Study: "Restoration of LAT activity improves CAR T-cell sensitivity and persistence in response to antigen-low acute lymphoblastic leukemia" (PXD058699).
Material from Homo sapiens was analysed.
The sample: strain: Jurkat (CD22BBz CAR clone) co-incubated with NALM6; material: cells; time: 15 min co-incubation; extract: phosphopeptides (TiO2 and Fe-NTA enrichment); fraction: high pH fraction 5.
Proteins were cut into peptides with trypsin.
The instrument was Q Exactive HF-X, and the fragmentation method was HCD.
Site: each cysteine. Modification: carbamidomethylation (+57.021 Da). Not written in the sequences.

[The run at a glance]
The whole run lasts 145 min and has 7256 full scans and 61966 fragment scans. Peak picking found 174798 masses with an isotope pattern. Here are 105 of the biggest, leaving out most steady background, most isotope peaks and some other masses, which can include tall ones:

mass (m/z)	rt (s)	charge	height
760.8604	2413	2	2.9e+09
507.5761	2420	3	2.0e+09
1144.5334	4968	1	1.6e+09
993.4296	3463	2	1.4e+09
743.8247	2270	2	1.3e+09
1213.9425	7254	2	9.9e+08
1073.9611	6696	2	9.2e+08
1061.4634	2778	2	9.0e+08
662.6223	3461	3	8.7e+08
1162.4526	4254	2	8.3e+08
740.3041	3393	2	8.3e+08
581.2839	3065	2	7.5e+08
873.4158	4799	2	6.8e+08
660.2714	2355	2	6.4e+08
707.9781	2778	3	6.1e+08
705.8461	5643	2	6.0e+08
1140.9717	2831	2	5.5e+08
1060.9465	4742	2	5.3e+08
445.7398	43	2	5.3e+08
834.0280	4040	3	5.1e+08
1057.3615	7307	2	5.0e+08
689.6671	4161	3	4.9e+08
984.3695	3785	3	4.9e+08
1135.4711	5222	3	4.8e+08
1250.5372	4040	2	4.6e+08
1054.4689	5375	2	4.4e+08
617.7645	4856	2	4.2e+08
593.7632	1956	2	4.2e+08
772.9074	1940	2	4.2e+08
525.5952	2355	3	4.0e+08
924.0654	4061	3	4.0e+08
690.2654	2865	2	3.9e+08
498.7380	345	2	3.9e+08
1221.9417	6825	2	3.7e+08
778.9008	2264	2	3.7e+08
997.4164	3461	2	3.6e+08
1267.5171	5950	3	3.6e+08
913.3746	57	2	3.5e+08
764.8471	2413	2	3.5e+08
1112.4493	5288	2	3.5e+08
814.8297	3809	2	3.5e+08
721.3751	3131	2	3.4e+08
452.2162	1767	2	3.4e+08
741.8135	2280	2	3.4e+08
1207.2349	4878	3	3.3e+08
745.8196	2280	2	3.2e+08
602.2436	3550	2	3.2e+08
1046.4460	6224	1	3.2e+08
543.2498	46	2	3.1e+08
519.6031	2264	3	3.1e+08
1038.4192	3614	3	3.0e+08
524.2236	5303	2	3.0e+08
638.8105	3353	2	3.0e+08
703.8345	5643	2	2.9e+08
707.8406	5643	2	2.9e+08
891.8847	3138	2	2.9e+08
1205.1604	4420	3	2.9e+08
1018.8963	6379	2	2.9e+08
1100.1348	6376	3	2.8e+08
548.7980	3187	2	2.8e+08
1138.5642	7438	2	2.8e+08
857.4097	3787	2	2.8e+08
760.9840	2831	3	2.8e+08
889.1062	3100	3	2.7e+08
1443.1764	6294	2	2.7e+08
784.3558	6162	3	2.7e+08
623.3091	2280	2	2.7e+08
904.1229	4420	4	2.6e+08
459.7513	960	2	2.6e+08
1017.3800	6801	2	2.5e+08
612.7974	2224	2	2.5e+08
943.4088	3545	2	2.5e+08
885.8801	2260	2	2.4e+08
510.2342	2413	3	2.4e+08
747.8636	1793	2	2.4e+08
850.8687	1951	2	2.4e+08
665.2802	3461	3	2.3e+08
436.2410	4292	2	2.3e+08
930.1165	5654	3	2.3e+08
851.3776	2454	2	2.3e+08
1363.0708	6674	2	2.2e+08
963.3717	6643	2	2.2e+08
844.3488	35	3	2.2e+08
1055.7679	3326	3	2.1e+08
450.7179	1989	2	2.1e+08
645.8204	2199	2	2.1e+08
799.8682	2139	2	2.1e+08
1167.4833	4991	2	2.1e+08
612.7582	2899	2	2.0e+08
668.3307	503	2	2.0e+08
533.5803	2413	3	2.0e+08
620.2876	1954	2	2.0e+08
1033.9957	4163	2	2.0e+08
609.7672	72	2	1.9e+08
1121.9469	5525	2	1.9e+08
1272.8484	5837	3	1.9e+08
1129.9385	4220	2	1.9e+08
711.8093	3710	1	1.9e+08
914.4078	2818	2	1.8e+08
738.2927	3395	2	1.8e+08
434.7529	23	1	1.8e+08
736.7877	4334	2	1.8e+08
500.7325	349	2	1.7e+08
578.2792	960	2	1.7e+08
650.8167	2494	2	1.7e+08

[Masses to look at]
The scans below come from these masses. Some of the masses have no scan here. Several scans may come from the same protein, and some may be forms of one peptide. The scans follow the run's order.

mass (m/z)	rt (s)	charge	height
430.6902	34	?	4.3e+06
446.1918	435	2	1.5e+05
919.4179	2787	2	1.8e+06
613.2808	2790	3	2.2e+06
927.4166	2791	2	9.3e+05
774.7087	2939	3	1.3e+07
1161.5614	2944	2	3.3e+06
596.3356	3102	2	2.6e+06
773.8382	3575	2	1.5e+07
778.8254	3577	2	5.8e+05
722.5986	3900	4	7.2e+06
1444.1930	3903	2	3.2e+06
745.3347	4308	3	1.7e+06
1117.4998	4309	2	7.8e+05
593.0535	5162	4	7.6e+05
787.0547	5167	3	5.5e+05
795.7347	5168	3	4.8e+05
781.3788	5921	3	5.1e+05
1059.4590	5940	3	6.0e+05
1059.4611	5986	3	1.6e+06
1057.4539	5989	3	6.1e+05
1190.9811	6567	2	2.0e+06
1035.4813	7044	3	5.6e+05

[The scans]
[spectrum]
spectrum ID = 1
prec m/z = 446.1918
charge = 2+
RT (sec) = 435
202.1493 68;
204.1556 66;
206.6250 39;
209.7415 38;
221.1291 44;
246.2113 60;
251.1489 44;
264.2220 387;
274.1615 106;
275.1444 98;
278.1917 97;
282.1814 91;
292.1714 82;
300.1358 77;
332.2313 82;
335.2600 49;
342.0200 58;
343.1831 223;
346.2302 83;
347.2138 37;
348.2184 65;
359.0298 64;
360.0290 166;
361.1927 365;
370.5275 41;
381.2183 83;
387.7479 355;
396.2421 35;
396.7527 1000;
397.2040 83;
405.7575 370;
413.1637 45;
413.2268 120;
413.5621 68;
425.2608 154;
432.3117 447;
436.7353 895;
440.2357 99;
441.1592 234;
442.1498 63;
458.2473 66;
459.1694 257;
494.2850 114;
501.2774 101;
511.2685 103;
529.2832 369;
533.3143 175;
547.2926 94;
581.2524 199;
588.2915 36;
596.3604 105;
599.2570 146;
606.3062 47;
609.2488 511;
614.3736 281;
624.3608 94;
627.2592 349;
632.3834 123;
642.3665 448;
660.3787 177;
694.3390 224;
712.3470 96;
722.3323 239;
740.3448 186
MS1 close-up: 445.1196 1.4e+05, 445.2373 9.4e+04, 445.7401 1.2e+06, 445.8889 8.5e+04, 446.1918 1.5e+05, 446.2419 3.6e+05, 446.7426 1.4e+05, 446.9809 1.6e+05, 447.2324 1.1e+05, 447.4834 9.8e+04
Call: unassigned

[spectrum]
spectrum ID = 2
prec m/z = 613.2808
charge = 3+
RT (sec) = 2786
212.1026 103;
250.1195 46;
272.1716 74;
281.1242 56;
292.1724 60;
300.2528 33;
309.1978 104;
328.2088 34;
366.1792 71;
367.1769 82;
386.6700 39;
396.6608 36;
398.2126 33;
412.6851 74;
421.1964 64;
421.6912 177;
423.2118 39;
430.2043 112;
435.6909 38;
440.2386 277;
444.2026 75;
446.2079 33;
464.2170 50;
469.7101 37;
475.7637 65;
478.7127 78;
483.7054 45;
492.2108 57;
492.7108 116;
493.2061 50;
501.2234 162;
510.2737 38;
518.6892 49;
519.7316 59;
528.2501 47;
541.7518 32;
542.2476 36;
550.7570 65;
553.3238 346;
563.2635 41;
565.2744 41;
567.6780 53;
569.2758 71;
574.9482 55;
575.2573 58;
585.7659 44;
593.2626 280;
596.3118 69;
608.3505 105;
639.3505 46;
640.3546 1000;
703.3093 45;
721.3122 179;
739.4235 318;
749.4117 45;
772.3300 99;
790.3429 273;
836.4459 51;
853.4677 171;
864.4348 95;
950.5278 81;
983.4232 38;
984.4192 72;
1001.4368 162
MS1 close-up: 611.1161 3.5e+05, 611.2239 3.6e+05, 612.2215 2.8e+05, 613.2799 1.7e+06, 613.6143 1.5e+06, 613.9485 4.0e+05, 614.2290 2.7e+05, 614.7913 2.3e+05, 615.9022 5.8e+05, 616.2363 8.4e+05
Call: ER(+6.02)DGEQS(+79.97)PNVSLMQR(+6.02) - 99%
From: DDB1- and CUL4-associated factor 6 (DCAF6, Q58WW2)
Ion assignments: 212.1026 [PN internal] | 292.1724 [b2] | 309.1978 [y2] | 423.2118 [y3-NH3] | 440.2386 [y3] | 444.2026 [b8-H3PO4++] | 446.2079 [b4-H2O] | 464.2170 [b4] | 475.7637 [y8++] | 501.2234 [b9-H3PO4++] | 510.2737 [y9-H3PO4++] | 550.7570 [b10-H3PO4++] | 553.3238 [y4] | 575.2573 [b5-H2O] | 593.2626 [b5] | 640.3546 [y5] | 703.3093 [b6-H2O] | 739.4235 [y6] | 790.3429 [b7-H3PO4] | 836.4459 [y7-NH3] | 853.4677 [y7] | 950.5278 [y8] | 1001.4368 [b9-H3PO4]

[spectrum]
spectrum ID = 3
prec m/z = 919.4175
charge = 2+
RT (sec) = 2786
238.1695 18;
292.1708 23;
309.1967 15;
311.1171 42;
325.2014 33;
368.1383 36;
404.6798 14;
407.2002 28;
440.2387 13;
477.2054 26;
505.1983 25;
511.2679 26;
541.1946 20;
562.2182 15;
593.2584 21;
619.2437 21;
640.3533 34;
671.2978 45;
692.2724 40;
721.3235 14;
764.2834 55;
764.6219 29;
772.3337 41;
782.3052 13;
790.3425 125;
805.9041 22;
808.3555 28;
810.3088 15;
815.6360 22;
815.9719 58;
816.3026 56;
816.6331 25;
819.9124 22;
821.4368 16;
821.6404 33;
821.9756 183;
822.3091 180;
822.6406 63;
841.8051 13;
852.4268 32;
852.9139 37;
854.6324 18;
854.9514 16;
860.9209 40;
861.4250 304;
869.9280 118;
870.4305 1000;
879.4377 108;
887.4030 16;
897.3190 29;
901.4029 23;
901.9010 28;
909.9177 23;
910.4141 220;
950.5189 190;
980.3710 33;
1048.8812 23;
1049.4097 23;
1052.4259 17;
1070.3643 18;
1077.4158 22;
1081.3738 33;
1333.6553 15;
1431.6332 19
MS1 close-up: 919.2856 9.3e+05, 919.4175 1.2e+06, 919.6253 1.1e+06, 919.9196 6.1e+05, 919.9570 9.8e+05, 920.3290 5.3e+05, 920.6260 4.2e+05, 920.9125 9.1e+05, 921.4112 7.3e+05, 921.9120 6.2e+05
Same neutral mass as scan 2, at another charge and at about the same time. The peaks in common include that scan's b2, b5, y2, y3, y5 and y8.
Call: ER(+6.02)DGEQS(+79.97)PNVSLMQR(+6.02) - 99%
From: DDB1- and CUL4-associated factor 6 (DCAF6, Q58WW2)
Ion assignments: 292.1708 [b2] | 309.1967 [y2] | 407.2002 [b3] | 440.2387 [y3] | 593.2584 [b5] | 640.3533 [y5] | 721.3235 [b6] | 790.3425 [b7-H3PO4] | 805.9041 [y14-H3PO4++] | 870.4305 [precursor-H3PO4++] | 887.4030 [b8-H3PO4] | 910.4141 [precursor-H2O++] | 950.5189 [y8] | 1333.6553 [y12-H3PO4] | 1431.6332 [y12]

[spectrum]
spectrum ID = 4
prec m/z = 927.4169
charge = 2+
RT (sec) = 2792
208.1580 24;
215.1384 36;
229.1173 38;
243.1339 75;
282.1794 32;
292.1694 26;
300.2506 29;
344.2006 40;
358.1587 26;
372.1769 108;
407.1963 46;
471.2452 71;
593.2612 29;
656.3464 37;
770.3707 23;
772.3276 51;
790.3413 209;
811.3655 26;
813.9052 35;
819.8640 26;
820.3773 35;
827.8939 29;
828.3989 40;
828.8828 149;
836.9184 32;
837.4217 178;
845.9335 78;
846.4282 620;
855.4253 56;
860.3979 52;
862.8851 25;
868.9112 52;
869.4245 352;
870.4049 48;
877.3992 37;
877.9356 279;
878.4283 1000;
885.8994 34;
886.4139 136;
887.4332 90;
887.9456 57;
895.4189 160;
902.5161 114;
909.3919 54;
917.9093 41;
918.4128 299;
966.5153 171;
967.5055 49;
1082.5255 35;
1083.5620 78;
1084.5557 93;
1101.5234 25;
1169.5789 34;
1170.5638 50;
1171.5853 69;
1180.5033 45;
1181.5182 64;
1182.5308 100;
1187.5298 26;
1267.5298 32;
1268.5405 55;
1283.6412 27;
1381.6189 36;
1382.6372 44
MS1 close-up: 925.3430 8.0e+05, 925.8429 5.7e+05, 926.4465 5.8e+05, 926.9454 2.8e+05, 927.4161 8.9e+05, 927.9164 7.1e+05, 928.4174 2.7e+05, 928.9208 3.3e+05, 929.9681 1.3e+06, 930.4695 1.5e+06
Against scan 2, this peptide measures about 16.00 Da heavier. The peaks in common include that scan's b2 and b5. Moved by the same mass: scan 2's y5 to 656.3464, y8 to 966.5153.
Call: ER(+6.02)DGEQS(+79.97)PNVSLM(+15.99)QR(+6.02) - 80%
From: DDB1- and CUL4-associated factor 6 (DCAF6, Q58WW2), if the peptide is right
Ion assignments: 292.1694 [b2] | 407.1963 [b3] | 593.2612 [b5] | 656.3464 [y5] | 790.3413 [b7-H3PO4] | 813.9052 [y14-H3PO4++] | 862.8851 [y14++] | 878.4283 [precursor-H3PO4++] | 895.4189 [precursor-CH4SO++] | 902.5161 [y8-CH4SO] | 918.4128 [precursor-H2O++] | 966.5153 [y8] | 1187.5298 [b11-H3PO4]

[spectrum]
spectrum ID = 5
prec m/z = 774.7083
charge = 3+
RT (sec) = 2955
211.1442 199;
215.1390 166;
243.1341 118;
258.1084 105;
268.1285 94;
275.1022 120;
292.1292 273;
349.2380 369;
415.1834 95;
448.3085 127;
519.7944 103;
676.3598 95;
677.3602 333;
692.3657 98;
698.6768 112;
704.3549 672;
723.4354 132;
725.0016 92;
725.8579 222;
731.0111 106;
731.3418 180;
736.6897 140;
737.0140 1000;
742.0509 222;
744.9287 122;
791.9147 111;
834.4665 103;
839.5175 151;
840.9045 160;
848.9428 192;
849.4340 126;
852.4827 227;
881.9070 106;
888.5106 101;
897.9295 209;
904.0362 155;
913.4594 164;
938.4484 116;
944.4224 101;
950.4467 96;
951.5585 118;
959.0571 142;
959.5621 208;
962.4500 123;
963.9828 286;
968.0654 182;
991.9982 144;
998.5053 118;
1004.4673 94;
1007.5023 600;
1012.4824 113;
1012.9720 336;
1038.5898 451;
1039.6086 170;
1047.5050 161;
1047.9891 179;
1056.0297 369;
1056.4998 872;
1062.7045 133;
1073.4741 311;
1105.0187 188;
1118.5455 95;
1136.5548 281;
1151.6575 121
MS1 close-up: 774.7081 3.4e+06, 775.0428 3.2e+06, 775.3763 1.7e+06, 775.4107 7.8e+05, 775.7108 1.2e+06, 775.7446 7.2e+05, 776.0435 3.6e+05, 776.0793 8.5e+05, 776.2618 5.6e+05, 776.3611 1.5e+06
Call: IPSTENSSQEISVEER(+6.02)T(+79.97)PTK(+4.03) - 95%; else IPSTENSSQEISVEER(+6.02)TPT(+79.97)K(+4.03) - 5%
From: Msx2-interacting protein (SPEN, Q96T58)
Ion assignments (best match): 211.1442 [b2] | 215.1390 [EI-CO internal] | 243.1341 [EI internal] | 258.1084 [QE internal] | 349.2380 [y3] | 415.1834 [PSTE internal] | 519.7944 [y9-H3PO4++] | 692.3657 [y5] | 723.4354 [y6-H3PO4] | 737.0140 [y19+++] | 742.0509 [precursor-H3PO4+++] | 791.9147 [y14-H3PO4++] | 840.9045 [y14++] | 848.9428 [y15-H3PO4++] | 852.4827 [y7-H3PO4] | 897.9295 [y15++] | 913.4594 [y16-H3PO4++] | 938.4484 [b17-H3PO4++] | 944.4224 [b9] | 950.4467 [y7] | 951.5585 [y8-H3PO4] | 962.4500 [y16++] | 963.9828 [y17-H3PO4++] | 1004.4673 [y17-NH3++] | 1007.5023 [y18-H3PO4++] | 1012.9720 [y17++] | 1038.5898 [y9-H3PO4] | 1047.9891 [y18-NH3++] | 1056.0297 [y19-H3PO4++] | 1056.4998 [y18++] | 1073.4741 [b10] | 1105.0187 [y19++] | 1118.5455 [y9-H2O] | 1136.5548 [y9] | 1151.6575 [y10-H3PO4]

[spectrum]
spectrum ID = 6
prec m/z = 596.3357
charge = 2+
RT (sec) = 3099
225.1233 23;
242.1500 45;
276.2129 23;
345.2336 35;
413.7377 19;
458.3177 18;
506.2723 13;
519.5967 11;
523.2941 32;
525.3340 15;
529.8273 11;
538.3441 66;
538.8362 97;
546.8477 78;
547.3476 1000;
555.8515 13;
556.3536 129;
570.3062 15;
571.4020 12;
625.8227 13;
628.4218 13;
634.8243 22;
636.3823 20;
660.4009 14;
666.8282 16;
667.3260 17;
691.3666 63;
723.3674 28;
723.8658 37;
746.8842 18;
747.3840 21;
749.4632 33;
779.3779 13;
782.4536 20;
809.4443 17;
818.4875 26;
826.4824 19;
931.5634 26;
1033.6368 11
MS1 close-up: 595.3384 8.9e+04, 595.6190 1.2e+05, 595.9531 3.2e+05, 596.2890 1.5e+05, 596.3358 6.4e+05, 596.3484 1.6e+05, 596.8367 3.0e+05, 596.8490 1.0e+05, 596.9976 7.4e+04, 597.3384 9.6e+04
Call: R(+6.02)LS(+79.97)IIGPTSR(+6.02) - 98%
From: Mitogen-activated protein kinase kinase kinase 2 (MAP3K2, Q9Y2U5)
Ion assignments: 276.2129 [b2] | 345.2336 [b3-H3PO4] | 458.3177 [b4-H3PO4] | 506.2723 [b9++] | 523.2941 [y5] | 547.3476 [precursor-H3PO4++] | 571.4020 [b5-H3PO4] | 628.4218 [b6-H3PO4] | 636.3823 [y6] | 749.4632 [y7] | 818.4875 [y8-H3PO4] | 931.5634 [y9-H3PO4]

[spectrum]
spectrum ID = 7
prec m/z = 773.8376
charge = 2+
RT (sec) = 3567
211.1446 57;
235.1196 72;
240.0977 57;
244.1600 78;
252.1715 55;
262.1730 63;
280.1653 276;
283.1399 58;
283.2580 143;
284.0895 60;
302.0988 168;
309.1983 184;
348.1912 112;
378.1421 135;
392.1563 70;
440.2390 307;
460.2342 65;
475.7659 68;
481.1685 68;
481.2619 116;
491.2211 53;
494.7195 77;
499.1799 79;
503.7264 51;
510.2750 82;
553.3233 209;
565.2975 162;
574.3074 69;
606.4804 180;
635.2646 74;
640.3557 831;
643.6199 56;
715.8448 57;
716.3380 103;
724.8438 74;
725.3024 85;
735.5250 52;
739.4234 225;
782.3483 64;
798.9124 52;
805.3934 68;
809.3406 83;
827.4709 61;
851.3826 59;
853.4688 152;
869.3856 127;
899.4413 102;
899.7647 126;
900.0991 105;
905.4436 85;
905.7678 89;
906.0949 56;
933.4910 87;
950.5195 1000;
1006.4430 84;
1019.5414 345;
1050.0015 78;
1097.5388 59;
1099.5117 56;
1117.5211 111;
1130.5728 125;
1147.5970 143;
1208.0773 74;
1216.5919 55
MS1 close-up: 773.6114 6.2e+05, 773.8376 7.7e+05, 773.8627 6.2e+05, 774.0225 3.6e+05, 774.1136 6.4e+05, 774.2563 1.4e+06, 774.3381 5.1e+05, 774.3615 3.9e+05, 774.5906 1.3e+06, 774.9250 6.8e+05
Compared with scan 3, this peptide measures about 291.16 Da lighter. Shared peaks include that scan's y2, y3, y5 and y8. Moved by the same mass: scan 3's b5 to 302.0988 (b3 here).
Call: DGEQS(+79.97)PNVSLMQR(+6.02) - 99%
From: DDB1- and CUL4-associated factor 6 (DCAF6, Q58WW2)
Ion assignments: 284.0895 [b3-H2O] | 302.0988 [b3] | 309.1983 [y2] | 440.2390 [y3] | 475.7659 [y8++] | 499.1799 [b5-H3PO4] | 510.2750 [y9-H3PO4++] | 553.3233 [y4] | 574.3074 [y10-H3PO4++] | 640.3557 [y5] | 724.8438 [precursor-H3PO4++] | 739.4234 [y6] | 809.3406 [b8-H3PO4] | 853.4688 [y7] | 933.4910 [y8-NH3] | 950.5195 [y8] | 1019.5414 [y9-H3PO4] | 1099.5117 [y9-H2O] | 1117.5211 [y9] | 1147.5970 [y10-H3PO4]

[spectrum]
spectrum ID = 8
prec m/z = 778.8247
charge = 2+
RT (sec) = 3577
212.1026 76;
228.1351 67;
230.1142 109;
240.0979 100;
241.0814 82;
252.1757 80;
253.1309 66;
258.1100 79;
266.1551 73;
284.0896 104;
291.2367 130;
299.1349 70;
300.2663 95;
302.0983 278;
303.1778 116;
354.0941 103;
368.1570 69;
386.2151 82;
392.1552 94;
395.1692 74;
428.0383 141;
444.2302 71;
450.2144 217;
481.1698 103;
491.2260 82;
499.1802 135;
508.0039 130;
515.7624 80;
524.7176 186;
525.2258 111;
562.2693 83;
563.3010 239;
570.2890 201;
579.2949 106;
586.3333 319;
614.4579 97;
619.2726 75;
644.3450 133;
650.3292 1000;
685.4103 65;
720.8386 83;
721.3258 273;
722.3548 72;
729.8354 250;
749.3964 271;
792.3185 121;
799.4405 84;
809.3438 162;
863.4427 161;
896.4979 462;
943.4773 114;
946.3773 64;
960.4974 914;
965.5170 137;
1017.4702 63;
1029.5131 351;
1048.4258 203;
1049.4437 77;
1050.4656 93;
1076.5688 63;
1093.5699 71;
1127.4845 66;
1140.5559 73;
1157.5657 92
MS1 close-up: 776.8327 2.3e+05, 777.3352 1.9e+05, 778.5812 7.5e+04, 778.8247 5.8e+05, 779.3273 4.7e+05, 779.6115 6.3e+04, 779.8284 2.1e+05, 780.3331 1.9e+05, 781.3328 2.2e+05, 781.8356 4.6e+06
Compared with scan 7, this peptide measures about 9.97 Da heavier. Recurring here: scan 7's b3. Shifted by that mass: that scan's y3 to 450.2144, y4 to 563.3010, y5 to 650.3292, y6 to 749.3964, y7 to 863.4427.
Call: DGEQS(+79.97)PNVSLM(+15.99)QR - 99%
From: DDB1- and CUL4-associated factor 6 (DCAF6, Q58WW2)
Ion assignments: 212.1026 [PN internal] | 230.1142 [EQ-CO internal] | 240.0979 [EQ-H2O internal] | 258.1100 [EQ internal] | 284.0896 [b3-H2O] | 302.0983 [b3] | 303.1778 [y2] | 386.2151 [y3-CH4SO] | 450.2144 [y3] | 499.1802 [b5-H3PO4] | 563.3010 [y4] | 579.2949 [y10-H3PO4++] | 586.3333 [y5-CH4SO] | 619.2726 [y10-H2O++] | 650.3292 [y5] | 729.8354 [precursor-H3PO4++] | 749.3964 [y6] | 799.4405 [y7-CH4SO] | 809.3438 [b8-H3PO4] | 863.4427 [y7] | 896.4979 [y8-CH4SO] | 943.4773 [y8-NH3] | 960.4974 [y8] | 1029.5131 [y9-H3PO4] | 1127.4845 [y9] | 1157.5657 [y10-H3PO4]

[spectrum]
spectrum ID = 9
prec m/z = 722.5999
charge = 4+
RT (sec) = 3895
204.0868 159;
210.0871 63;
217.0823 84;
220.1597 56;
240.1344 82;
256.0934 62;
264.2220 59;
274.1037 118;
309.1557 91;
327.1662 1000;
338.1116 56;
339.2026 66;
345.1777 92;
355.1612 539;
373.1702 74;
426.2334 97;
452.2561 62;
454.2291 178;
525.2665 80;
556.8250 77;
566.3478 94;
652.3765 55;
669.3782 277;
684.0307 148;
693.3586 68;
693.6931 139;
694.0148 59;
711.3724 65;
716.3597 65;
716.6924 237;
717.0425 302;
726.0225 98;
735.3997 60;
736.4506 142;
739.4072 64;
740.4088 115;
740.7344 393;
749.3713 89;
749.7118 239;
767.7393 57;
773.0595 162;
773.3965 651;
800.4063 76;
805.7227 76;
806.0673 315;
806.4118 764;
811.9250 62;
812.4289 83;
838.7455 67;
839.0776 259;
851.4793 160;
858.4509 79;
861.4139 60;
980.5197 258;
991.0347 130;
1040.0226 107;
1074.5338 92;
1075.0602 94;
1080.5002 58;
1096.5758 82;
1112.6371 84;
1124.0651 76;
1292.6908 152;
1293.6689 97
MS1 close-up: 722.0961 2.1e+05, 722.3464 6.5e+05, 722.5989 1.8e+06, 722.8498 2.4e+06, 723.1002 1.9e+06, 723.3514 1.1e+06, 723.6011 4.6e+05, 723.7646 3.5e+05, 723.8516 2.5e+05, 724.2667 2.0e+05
Call: ESGVVAVS(+79.97)PEK(+4.03)SES(+79.97)PQK(+4.03)EDGLSSQLK(+4.03) - 70%; else ESGVVAVS(+79.97)PEK(+4.03)S(+79.97)ESPQK(+4.03)EDGLSSQLK(+4.03) - 25%
From: Msx2-interacting protein (SPEN, Q96T58)
Ion assignments (best match): 217.0823 [b2] | 256.0934 [b3-H2O] | 264.2220 [y2] | 274.1037 [b3] | 338.1116 [AVS(+79.97) internal] | 345.1777 [a4] | 355.1612 [b4-H2O] | 373.1702 [b4] | 454.2291 [b5-H2O] | 525.2665 [b6-H2O] | 556.8250 [y10++] | 566.3478 [y5] | 669.3782 [y12++] | 693.6931 [y18+++] | 711.3724 [b8-H3PO4] | 736.4506 [y7] | 811.9250 [y15-H3PO4++] | 812.4289 [y15-H3PO4++ 13C] | 839.0776 [y22+++] | 851.4793 [y8] | 980.5197 [y9] | 991.0347 [y18-H3PO4++] | 1040.0226 [y18++] | 1074.5338 [y19-H3PO4++] | 1112.6371 [y10] | 1124.0651 [y20-H3PO4++]

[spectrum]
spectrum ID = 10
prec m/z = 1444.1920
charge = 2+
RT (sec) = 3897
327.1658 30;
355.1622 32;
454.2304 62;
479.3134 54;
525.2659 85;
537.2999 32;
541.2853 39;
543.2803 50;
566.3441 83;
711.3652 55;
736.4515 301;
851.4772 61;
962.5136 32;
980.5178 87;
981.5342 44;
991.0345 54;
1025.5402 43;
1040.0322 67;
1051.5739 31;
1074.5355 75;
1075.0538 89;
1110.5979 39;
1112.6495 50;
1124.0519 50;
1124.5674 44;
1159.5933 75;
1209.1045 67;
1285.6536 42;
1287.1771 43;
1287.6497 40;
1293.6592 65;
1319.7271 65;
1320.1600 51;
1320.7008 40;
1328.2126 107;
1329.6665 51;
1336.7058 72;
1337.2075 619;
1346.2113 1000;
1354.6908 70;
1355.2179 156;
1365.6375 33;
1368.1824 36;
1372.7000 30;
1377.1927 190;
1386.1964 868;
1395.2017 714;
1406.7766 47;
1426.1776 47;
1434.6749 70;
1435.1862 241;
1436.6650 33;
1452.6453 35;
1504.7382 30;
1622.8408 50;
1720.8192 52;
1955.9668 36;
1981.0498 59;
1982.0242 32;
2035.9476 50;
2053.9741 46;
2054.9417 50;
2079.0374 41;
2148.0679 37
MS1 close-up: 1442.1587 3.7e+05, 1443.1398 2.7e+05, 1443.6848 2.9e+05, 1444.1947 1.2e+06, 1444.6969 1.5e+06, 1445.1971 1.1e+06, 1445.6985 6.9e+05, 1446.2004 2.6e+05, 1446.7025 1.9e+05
Call: ESGVVAVS(+79.97)PEK(+4.03)SES(+79.97)PQK(+4.03)EDGLSSQLK(+4.03) - 99%
From: Msx2-interacting protein (SPEN, Q96T58)
Ion assignments: 355.1622 [b4-H2O] | 454.2304 [b5-H2O] | 479.3134 [y4] | 525.2659 [b6-H2O] | 543.2803 [b6] | 566.3441 [y5] | 711.3652 [b8-H3PO4] | 736.4515 [y7] | 851.4772 [y8] | 962.5136 [y9-H2O] | 980.5178 [y9] | 991.0345 [y18-H3PO4++] | 1040.0322 [y18++] | 1074.5355 [y19-H3PO4++] | 1112.6495 [y10] | 1124.0519 [y20-H3PO4++] | 1159.5933 [y21-H3PO4++] | 1209.1045 [y22-H3PO4++] | 1285.6536 [b13-H3PO4] | 1287.1771 [y24-H3PO4++] | 1319.7271 [y12-H2O] | 1320.1600 [b25-H3PO4++] | 1320.7008 [y12-NH3] | 1365.6375 [b13-H2O] | 1395.2017 [precursor-H3PO4++] | 1406.7766 [y13-H3PO4] | 1435.1862 [precursor-H2O++] | 1452.6453 [b14-H3PO4] | 1504.7382 [y13] | 1622.8408 [y15-H3PO4] | 1720.8192 [y15] | 1981.0498 [y18-H3PO4] | 1982.0242 [y17] | 2053.9741 [b19-H3PO4] | 2079.0374 [y18] | 2148.0679 [y19-H3PO4]

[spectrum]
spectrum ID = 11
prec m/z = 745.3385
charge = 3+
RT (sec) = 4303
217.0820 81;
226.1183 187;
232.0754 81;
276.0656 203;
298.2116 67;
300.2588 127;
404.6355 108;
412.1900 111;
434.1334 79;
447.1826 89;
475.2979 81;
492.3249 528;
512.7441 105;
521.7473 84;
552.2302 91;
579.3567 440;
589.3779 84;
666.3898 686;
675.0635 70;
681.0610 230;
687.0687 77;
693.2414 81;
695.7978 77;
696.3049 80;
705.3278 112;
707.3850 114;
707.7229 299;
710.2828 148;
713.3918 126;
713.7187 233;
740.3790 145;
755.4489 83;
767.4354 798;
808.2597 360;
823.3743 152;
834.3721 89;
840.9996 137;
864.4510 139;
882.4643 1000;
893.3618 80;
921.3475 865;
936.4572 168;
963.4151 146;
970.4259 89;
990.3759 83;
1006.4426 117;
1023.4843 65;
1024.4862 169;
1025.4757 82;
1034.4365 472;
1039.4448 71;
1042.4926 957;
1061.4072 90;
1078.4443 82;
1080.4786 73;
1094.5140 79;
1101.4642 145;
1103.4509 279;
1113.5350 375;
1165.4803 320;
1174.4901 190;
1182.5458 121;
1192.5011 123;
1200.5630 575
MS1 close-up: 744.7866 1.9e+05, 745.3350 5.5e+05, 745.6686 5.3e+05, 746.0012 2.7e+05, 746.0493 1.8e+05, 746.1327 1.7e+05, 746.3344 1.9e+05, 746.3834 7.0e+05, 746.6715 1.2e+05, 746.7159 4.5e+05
Call: TR(+6.02)S(+79.97)M(+15.99)DDLLSACDTSSPLTR(+6.02) - 80%; else T(+79.97)R(+6.02)SM(+15.99)DDLLSACDTSSPLTR(+6.02) - 10%
From: Phosphatidylinositol-3,5-bisphosphate 3-phosphatase MTMR4 (MTMR4, Q9NYA4)
Ion assignments (best match): 217.0820 [DT internal] | 232.0754 [AC internal] | 276.0656 [CD internal] | 404.6355 [b6++] | 412.1900 [b7-H3PO4++] | 434.1334 [SACD internal] | 475.2979 [y4-NH3] | 492.3249 [y4] | 512.7441 [y9-H2O++] | 521.7473 [y9++] | 552.2302 [b9-H2O++] | 579.3567 [y5] | 666.3898 [y6] | 693.2414 [b5] | 710.2828 [b6-H3PO4] | 767.4354 [y7] | 808.2597 [b6] | 823.3743 [b7-H3PO4] | 864.4510 [y8-H2O] | 882.4643 [y8] | 921.3475 [b7] | 936.4572 [b8-H3PO4] | 1006.4426 [a8] | 1023.4843 [b9-H3PO4] | 1024.4862 [y9-H2O] | 1025.4757 [y9-NH3] | 1034.4365 [b8] | 1042.4926 [y9] | 1094.5140 [b10-H3PO4] | 1103.4509 [b9-H2O] | 1113.5350 [y10] | 1174.4901 [b10-H2O] | 1182.5458 [y11-H2O] | 1192.5011 [b10] | 1200.5630 [y11]

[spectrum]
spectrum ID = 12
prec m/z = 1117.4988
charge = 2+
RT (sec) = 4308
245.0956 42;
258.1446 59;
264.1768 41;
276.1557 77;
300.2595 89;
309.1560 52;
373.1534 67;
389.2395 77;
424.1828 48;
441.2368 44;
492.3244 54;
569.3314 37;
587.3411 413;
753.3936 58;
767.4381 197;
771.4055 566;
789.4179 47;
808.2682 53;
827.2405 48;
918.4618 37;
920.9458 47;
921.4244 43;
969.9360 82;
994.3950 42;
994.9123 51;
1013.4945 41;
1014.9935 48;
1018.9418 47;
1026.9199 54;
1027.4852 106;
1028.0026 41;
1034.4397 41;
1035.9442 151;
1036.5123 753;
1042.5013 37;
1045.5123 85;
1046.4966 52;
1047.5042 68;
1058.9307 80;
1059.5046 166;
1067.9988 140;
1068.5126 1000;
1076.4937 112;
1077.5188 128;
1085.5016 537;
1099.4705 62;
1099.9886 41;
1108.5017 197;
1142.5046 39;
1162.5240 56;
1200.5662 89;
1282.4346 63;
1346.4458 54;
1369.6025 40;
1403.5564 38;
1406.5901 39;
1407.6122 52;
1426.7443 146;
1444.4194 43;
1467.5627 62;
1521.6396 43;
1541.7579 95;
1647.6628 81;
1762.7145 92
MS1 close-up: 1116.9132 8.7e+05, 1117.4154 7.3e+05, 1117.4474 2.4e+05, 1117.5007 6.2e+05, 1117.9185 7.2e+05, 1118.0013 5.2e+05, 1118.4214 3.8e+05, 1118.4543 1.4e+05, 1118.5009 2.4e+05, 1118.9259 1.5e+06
Call: TR(+6.02)S(+79.97)M(+15.99)DDLLSACDTSSPLTR(+6.02) - 60%; else T(+79.97)R(+6.02)SM(+15.99)DDLLSACDTSSPLTR(+6.02) - 20%
From: Phosphatidylinositol-3,5-bisphosphate 3-phosphatase MTMR4 (MTMR4, Q9NYA4), if the peptide is right
Ion assignments (best match): 264.1768 [b2] | 492.3244 [y4] | 767.4381 [y7] | 808.2682 [b6] | 1034.4397 [b8] | 1042.5013 [y9] | 1068.5126 [precursor-H3PO4++] | 1085.5016 [precursor-CH4SO++] | 1108.5017 [precursor-H2O++] | 1200.5662 [y11] | 1369.6025 [b12-H3PO4] | 1403.5564 [b12-CH4SO] | 1426.7443 [y13] | 1467.5627 [b12] | 1541.7579 [y14]

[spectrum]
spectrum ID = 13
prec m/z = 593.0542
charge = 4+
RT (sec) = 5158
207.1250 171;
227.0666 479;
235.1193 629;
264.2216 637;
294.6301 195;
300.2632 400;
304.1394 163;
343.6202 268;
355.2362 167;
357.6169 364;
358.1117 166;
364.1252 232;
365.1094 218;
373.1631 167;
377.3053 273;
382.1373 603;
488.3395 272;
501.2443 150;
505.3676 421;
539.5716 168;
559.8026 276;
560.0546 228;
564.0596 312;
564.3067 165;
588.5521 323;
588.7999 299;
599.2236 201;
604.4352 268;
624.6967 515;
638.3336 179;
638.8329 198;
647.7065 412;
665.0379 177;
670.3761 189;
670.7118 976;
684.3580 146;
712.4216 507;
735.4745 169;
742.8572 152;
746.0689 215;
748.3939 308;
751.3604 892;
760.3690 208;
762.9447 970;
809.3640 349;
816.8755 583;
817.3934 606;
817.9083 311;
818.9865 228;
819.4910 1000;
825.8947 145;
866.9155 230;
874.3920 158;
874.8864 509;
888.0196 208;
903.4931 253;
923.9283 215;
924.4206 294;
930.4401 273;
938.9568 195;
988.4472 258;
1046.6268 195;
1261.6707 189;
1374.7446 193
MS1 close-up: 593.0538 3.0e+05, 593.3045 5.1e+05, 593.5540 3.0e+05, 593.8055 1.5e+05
Call: QDSS(+79.97)PHLTSQR(+6.02)PVDMVQLLK(+4.03) - 80%; else QDS(+79.97)SPHLTSQR(+6.02)PVDMVQLLK(+4.03) - 20%
From: Msx2-interacting protein (SPEN, Q96T58)
Ion assignments (best match): 207.1250 [PH-CO internal] | 227.0666 [b2-NH3] | 235.1193 [PH internal] | 264.2216 [y2] | 355.2362 [QLL internal] | 357.6169 [b6-H2O++] | 358.1117 [b6-NH3++] | 377.3053 [y3] | 488.3395 [y4-NH3] | 505.3676 [y4] | 588.5521 [precursor-H2O++++] | 588.7999 [precursor-NH3++++] | 604.4352 [y5] | 624.6967 [y16+++] | 712.4216 [y12++] | 735.4745 [y6] | 751.3604 [b13-H2O++] | 762.9447 [y13++] | 809.3640 [b14-NH3++] | 819.4910 [y14++] | 874.3920 [b15-H2O++] | 874.8864 [b15-NH3++] | 888.0196 [y15++] | 923.9283 [b16-H2O++] | 924.4206 [b16-NH3++] | 988.4472 [b17-NH3++] | 1046.6268 [y9]

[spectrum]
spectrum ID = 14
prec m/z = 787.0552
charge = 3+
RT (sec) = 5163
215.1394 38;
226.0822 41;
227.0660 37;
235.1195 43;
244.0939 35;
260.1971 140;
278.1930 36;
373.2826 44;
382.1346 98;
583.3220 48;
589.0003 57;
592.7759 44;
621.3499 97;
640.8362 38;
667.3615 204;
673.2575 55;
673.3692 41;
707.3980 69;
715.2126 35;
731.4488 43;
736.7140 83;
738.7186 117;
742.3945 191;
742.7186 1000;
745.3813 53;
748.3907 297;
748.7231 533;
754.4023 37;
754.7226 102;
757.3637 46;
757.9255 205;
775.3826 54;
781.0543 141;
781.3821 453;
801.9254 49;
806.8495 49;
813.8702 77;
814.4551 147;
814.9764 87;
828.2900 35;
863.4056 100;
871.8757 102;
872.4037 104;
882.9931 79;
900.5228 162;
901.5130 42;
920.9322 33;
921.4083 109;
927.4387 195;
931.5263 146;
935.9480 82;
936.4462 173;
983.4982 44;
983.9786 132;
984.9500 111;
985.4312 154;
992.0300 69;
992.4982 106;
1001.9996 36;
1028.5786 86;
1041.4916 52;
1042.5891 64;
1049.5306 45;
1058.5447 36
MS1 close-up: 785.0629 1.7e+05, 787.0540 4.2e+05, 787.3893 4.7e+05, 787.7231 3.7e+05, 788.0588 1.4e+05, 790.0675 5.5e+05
Call: QDSS(+79.97)PHLTSQRPVDMVQLLK - 70%; else QDS(+79.97)SPHLTSQRPVDMVQLLK - 25%
From: Msx2-interacting protein (SPEN, Q96T58)
Ion assignments (best match): 226.0822 [b2-H2O] | 227.0660 [b2-NH3] | 244.0939 [b2] | 260.1971 [y2] | 373.2826 [y3] | 707.3980 [y12++] | 715.2126 [b6-NH3] | 731.4488 [y6] | 754.4023 [precursor-H3PO4+++] | 757.9255 [y13++] | 781.0543 [precursor-H2O+++] | 781.3821 [precursor-NH3+++] | 814.4551 [y14++] | 828.2900 [b7-NH3] | 871.8757 [b15-NH3++] | 882.9931 [y15++] | 921.4083 [b16-NH3++] | 931.5263 [y16++] | 984.9500 [b17-H2O++] | 985.4312 [b17-NH3++] | 1041.4916 [b18-H2O++] | 1042.5891 [y9] | 1049.5306 [y18-H2O++] | 1058.5447 [y18++]

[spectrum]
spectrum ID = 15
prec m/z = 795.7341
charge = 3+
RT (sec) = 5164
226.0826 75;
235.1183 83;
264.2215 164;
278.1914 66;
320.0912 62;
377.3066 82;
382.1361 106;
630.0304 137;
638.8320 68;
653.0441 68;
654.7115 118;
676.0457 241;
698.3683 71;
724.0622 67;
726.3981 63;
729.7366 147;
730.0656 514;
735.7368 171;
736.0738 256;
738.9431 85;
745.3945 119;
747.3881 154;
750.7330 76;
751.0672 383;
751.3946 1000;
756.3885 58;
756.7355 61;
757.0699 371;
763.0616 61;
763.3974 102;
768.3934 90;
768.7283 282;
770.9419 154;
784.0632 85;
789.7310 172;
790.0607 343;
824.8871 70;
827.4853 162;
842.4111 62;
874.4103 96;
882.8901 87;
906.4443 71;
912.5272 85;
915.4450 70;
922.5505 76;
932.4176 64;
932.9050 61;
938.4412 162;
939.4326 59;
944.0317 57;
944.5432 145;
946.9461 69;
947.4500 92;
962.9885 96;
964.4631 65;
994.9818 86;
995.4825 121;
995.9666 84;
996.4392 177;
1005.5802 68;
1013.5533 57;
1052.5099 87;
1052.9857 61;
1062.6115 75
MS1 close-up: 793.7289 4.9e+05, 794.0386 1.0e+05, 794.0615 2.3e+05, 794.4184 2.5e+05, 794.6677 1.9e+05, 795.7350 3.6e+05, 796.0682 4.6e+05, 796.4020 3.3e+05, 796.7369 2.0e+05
Call: QDSS(+79.97)PHLTSQR(+6.02)PVDM(+15.99)VQLLK(+4.03) - 70%; else QDS(+79.97)SPHLTSQR(+6.02)PVDM(+15.99)VQLLK(+4.03) - 15%
From: Msx2-interacting protein (SPEN, Q96T58)
Ion assignments (best match): 226.0826 [b2-H2O] | 264.2215 [y2] | 377.3066 [y3] | 738.9431 [y13-CH4SO++] | 770.9419 [y13++] | 789.7310 [precursor-H2O+++] | 790.0607 [precursor-NH3+++] | 827.4853 [y14++] | 932.4176 [b16-NH3++] | 944.5432 [y16++] | 996.4392 [b17-NH3++] | 1052.9857 [b18-NH3++] | 1062.6115 [y9]

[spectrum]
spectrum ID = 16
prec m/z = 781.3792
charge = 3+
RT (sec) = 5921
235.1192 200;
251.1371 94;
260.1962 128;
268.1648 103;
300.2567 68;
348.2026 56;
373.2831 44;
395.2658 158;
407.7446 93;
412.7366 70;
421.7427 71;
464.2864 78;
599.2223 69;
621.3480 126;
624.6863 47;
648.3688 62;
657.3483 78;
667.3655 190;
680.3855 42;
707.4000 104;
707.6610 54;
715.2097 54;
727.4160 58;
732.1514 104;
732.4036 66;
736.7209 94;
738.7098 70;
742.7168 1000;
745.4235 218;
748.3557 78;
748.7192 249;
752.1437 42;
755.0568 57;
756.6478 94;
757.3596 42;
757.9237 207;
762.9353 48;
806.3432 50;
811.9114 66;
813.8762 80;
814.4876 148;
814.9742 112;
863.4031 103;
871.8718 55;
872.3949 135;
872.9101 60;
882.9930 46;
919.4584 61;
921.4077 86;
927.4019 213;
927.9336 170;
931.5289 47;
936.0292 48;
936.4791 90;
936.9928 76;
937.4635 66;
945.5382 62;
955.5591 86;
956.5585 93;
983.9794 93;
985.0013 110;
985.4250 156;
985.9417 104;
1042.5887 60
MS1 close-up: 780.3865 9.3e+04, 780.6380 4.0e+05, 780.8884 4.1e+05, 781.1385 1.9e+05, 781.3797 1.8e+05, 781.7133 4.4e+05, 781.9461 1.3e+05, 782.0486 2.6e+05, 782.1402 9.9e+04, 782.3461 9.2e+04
Call: (-17.03)-QDSS(+79.97)PHLTSQRPVDMVQLLK - 85%; else (-17.03)-QDS(+79.97)SPHLTSQRPVDMVQLLK - 15%
From: Msx2-interacting protein (SPEN, Q96T58)
Ion assignments (best match): 260.1962 [y2] | 348.2026 [PHL internal] | 373.2831 [y3] | 707.4000 [y12++] | 715.2097 [b6] | 748.7192 [precursor-H3PO4+++] | 757.3596 [b14-H3PO4++] | 757.9237 [y13++] | 806.3432 [b14++] | 871.8718 [b15++] | 872.3949 [b16-H3PO4++] | 882.9930 [y15++] | 921.4077 [b16++] | 931.5289 [y16++] | 945.5382 [y8] | 985.4250 [b17++] | 1042.5887 [y9]

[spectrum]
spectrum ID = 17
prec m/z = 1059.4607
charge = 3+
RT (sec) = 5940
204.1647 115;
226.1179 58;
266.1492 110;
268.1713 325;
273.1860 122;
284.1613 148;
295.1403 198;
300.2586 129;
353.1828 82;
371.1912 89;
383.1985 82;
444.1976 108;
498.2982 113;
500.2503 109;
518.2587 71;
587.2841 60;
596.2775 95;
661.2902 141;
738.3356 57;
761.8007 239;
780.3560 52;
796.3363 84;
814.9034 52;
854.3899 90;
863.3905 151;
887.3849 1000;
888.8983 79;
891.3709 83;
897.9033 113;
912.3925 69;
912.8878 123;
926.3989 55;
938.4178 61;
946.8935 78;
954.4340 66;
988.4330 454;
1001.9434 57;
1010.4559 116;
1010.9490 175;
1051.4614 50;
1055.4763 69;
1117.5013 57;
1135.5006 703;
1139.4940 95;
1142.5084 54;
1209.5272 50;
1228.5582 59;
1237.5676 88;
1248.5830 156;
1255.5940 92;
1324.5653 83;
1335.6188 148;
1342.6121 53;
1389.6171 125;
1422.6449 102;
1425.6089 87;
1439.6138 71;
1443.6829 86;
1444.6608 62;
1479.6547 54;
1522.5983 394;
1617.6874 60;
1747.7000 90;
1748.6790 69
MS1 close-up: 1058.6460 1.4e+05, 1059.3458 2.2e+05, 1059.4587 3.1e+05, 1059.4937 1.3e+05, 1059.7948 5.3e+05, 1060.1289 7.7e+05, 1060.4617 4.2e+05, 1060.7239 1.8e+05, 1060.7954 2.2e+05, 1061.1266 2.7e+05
Call: SPVSFSPTDHSLSTSS(+79.97)GSSIFTPEYDDSR(+6.02) - 45%; else SPVSFSPTDHSLSTS(+79.97)SGSSIFTPEYDDSR(+6.02) - 40%; else SPVSFSPTDHSLST(+79.97)SSGSSIFTPEYDDSR(+6.02) - 5%
From: Mitogen-activated protein kinase kinase kinase 2 (MAP3K2, Q9Y2U5)
Ion assignments (best match): 266.1492 [b3-H2O] | 268.1713 [y2] | 284.1613 [b3] | 353.1828 [b4-H2O] | 371.1912 [b4] | 383.1985 [y3] | 444.1976 [y7++] | 500.2503 [b5-H2O] | 518.2587 [b5] | 587.2841 [b6-H2O] | 661.2902 [y5] | 887.3849 [y7] | 988.4330 [y8] | 1055.4763 [b10] | 1117.5013 [y9-H2O] | 1135.5006 [y9] | 1142.5084 [b11] | 1237.5676 [b12-H2O] | 1248.5830 [y10] | 1255.5940 [b12] | 1335.6188 [y11] | 1342.6121 [b13] | 1422.6449 [y12] | 1443.6829 [b14] | 1479.6547 [y13]

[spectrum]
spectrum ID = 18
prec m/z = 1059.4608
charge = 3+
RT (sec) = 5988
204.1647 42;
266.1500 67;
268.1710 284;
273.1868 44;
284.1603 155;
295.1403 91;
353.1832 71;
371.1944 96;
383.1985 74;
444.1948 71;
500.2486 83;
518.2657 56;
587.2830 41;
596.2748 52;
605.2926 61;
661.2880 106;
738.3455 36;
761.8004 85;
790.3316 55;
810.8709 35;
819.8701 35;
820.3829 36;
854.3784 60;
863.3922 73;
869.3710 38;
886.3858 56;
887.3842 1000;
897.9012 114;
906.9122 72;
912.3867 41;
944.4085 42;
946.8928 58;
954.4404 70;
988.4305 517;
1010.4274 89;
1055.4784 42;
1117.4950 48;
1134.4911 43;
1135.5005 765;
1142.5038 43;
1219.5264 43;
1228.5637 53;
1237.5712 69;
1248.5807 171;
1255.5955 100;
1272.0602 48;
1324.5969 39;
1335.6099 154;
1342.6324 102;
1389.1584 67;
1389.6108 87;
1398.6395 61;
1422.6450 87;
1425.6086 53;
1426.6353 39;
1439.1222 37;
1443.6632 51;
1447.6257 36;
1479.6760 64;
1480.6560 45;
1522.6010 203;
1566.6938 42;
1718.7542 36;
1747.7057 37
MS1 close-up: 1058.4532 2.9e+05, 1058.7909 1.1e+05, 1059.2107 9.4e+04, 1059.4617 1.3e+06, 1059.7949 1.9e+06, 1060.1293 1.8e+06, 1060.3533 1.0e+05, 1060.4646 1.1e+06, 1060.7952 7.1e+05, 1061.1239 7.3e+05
Call: SPVSFSPTDHSLSTS(+79.97)SGSSIFTPEYDDSR(+6.02) - 65%; else SPVSFSPTDHSLSTSS(+79.97)GSSIFTPEYDDSR(+6.02) - 15%; else SPVSFSPTDHSLST(+79.97)SSGSSIFTPEYDDSR(+6.02) - 10%; else SPVSFSPTDHSLS(+79.97)TSSGSSIFTPEYDDSR(+6.02) - 5%
From: Mitogen-activated protein kinase kinase kinase 2 (MAP3K2, Q9Y2U5)
Ion assignments (best match): 266.1500 [b3-H2O] | 268.1710 [y2] | 284.1603 [b3] | 353.1832 [b4-H2O] | 371.1944 [b4] | 383.1985 [y3] | 444.1948 [y7++] | 500.2486 [b5-H2O] | 518.2657 [b5] | 587.2830 [b6-H2O] | 605.2926 [b6] | 661.2880 [y5] | 790.3316 [y6] | 869.3710 [y7-H2O] | 887.3842 [y7] | 912.3867 [b18-H2O++] | 988.4305 [y8] | 1055.4784 [b10] | 1117.4950 [y9-H2O] | 1135.5005 [y9] | 1142.5038 [b11] | 1248.5807 [y10] | 1255.5955 [b12] | 1335.6099 [y11] | 1342.6324 [b13] | 1422.6450 [y12] | 1443.6632 [b14] | 1479.6760 [y13] | 1566.6938 [y14]

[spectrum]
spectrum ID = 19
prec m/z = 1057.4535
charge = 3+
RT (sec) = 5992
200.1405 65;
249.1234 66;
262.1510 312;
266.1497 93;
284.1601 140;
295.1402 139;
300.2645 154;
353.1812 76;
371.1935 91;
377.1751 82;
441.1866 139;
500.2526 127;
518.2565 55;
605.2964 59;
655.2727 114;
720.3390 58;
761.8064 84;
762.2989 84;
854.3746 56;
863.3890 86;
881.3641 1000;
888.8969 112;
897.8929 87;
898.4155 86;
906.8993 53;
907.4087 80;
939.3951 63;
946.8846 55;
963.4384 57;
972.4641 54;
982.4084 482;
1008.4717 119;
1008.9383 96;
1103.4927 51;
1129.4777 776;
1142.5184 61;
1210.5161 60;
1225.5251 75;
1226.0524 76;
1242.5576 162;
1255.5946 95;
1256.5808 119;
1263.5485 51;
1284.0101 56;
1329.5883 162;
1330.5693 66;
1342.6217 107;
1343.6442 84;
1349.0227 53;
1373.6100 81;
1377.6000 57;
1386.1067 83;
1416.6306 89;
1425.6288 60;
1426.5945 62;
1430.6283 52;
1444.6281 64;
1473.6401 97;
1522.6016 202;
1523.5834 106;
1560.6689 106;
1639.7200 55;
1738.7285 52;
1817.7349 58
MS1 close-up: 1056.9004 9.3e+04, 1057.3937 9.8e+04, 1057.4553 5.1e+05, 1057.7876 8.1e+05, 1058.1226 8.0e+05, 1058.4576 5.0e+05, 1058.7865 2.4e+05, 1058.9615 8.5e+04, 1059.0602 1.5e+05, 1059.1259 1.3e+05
Call: SPVSFSPTDHSLSTS(+79.97)SGSSIFTPEYDDSR - 50%; else SPVSFSPTDHSLST(+79.97)SSGSSIFTPEYDDSR - 20%; else SPVSFSPTDHSLSTSS(+79.97)GSSIFTPEYDDSR - 15%; else SPVSFSPTDHSLS(+79.97)TSSGSSIFTPEYDDSR - 10%
From: Mitogen-activated protein kinase kinase kinase 2 (MAP3K2, Q9Y2U5)
Ion assignments (best match): 249.1234 [FT internal] | 262.1510 [y2] | 266.1497 [b3-H2O] | 284.1601 [b3] | 353.1812 [b4-H2O] | 371.1935 [b4] | 377.1751 [y3] | 441.1866 [y7++] | 500.2526 [b5-H2O] | 518.2565 [b5] | 605.2964 [b6] | 655.2727 [y5] | 881.3641 [y7] | 972.4641 [b20-H3PO4++] | 982.4084 [y8] | 1129.4777 [y9] | 1142.5184 [b11] | 1225.5251 [y10-NH3] | 1242.5576 [y10] | 1255.5946 [b12] | 1329.5883 [y11] | 1342.6217 [b13] | 1416.6306 [y12] | 1444.6281 [y27-H3PO4++] | 1473.6401 [y13] | 1560.6689 [y14]

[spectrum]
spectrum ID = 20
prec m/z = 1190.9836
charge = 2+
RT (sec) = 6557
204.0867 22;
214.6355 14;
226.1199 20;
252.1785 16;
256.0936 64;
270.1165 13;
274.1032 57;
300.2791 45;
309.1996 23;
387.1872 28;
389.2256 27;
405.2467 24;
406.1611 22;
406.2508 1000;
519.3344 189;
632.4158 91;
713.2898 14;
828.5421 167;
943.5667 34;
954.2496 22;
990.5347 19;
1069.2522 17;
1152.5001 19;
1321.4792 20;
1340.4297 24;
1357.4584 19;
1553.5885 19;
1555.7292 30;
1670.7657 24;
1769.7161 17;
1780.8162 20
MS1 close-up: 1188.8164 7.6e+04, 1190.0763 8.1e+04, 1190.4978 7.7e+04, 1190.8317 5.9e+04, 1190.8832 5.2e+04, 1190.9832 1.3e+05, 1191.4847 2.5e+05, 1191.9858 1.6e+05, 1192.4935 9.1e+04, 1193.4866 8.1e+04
Call: DSALQDT(+79.97)DDS(+79.97)DDDPVLIPGAR(+6.02) - 90%
From: DDB1- and CUL4-associated factor 6 (DCAF6, Q58WW2)
Ion assignments: 226.1199 [PGA internal] | 252.1785 [y2] | 256.0936 [b3-H2O] | 274.1032 [b3] | 309.1996 [y3] | 387.1872 [b4] | 389.2256 [y4-NH3] | 406.2508 [y4] | 519.3344 [y5] | 632.4158 [y6] | 828.5421 [y8] | 943.5667 [y9]

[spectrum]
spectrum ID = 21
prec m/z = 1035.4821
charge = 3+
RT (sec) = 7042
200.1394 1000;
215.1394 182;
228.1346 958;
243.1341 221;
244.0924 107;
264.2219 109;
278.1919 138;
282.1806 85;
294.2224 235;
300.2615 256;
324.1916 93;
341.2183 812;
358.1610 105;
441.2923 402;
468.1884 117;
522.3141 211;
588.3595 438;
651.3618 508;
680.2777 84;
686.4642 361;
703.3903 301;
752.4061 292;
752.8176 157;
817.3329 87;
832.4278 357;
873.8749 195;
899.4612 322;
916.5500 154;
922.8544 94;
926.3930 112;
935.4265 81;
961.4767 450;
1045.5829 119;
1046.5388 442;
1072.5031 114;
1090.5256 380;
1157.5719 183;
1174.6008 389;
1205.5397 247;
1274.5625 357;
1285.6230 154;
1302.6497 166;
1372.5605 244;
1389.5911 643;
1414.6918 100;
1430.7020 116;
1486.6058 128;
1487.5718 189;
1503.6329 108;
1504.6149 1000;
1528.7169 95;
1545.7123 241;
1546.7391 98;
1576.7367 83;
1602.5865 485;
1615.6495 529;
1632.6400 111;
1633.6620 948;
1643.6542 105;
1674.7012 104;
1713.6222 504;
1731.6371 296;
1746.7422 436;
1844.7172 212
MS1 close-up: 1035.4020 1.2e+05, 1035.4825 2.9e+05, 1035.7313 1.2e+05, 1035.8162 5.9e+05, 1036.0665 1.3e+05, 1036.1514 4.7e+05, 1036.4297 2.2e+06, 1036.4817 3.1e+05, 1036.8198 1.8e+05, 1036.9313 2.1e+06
Call: K(+4.03)EFLEPDS(+79.97)WETLDQQQFFTEEELK(+4.03) - 80%; else K(+4.03)EFLEPDSWET(+79.97)LDQQQFFTEEELK(+4.03) - 10%
From: Nucleobindin-2 (NUCB2, P80303)
Ion assignments (best match): 264.2219 [y2] | 522.3141 [b4] | 651.3618 [b5] | 752.4061 [y6] | 899.4612 [y7] | 1046.5388 [y8] | 1072.5031 [y17-H3PO4++] | 1157.5719 [y9-NH3] | 1174.6008 [y9] | 1285.6230 [y10-NH3] | 1302.6497 [y10] | 1430.7020 [y11] | 1528.7169 [y12-NH3] | 1545.7123 [y12] | 1576.7367 [b13-H3PO4] | 1674.7012 [b13]

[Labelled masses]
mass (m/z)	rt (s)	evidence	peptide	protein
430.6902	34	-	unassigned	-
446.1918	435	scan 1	unassigned	-
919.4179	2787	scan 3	ER(+6.02)DGEQS(+79.97)PNVSLMQR(+6.02)	DCAF6
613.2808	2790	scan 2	ER(+6.02)DGEQS(+79.97)PNVSLMQR(+6.02)	DCAF6
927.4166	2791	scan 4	ER(+6.02)DGEQS(+79.97)PNVSLM(+15.99)QR(+6.02) (uncertain)	DCAF6, if the peptide is right
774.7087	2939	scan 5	IPSTENSSQEISVEER(+6.02)T(+79.97)PTK(+4.03) (site uncertain)	SPEN
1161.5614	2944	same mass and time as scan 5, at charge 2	IPSTENSSQEISVEER(+6.02)T(+79.97)PTK(+4.03) (site uncertain)	SPEN
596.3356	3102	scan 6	R(+6.02)LS(+79.97)IIGPTSR(+6.02)	MAP3K2
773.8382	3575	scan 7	DGEQS(+79.97)PNVSLMQR(+6.02)	DCAF6
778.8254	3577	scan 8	DGEQS(+79.97)PNVSLM(+15.99)QR	DCAF6
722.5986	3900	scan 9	ESGVVAVS(+79.97)PEK(+4.03)SES(+79.97)PQK(+4.03)EDGLSSQLK(+4.03) (site uncertain)	SPEN
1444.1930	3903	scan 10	ESGVVAVS(+79.97)PEK(+4.03)SES(+79.97)PQK(+4.03)EDGLSSQLK(+4.03)	SPEN
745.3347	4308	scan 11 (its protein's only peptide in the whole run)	TR(+6.02)S(+79.97)M(+15.99)DDLLSACDTSSPLTR(+6.02) (site uncertain)	MTMR4 (rests on one peptide)
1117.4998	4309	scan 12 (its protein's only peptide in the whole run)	TR(+6.02)S(+79.97)M(+15.99)DDLLSACDTSSPLTR(+6.02) (uncertain)	MTMR4, if the peptide is right (rests on one peptide)
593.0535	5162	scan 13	QDSS(+79.97)PHLTSQR(+6.02)PVDMVQLLK(+4.03) (site uncertain)	SPEN
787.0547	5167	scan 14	QDSS(+79.97)PHLTSQRPVDMVQLLK (site uncertain)	SPEN
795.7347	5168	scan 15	QDSS(+79.97)PHLTSQR(+6.02)PVDM(+15.99)VQLLK(+4.03) (site uncertain)	SPEN
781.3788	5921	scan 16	(-17.03)-QDSS(+79.97)PHLTSQRPVDMVQLLK (site uncertain)	SPEN
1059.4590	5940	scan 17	SPVSFSPTDHSLSTSS(+79.97)GSSIFTPEYDDSR(+6.02) (site uncertain)	MAP3K2
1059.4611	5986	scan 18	SPVSFSPTDHSLSTS(+79.97)SGSSIFTPEYDDSR(+6.02) (site uncertain)	MAP3K2
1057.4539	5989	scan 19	SPVSFSPTDHSLSTS(+79.97)SGSSIFTPEYDDSR (site uncertain)	MAP3K2
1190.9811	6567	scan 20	DSALQDT(+79.97)DDS(+79.97)DDDPVLIPGAR(+6.02)	DCAF6
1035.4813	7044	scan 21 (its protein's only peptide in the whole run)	K(+4.03)EFLEPDS(+79.97)WETLDQQQFFTEEELK(+4.03) (site uncertain)	NUCB2 (rests on one peptide)

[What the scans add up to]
- Scans 2, 3, 7, 8 and 20: 3 peptides of DDB1- and CUL4-associated factor 6 (DCAF6, Q58WW2). These scans cover residues 330-344 and 648-668 of its 860 residues. Scan 4 may belong here too.
- Scans 5, 9, 10, 13, 14, 15 and 16: 3 peptides of Msx2-interacting protein (SPEN, Q96T58). These scans cover residues 2113-2138, 2405-2424 and 3484-3503 of its 3664 residues.
- Scans 6, 17, 18 and 19: 2 peptides of Mitogen-activated protein kinase kinase kinase 2 (MAP3K2, Q9Y2U5). These scans cover residues 151-160 and 297-325 of its 619 residues.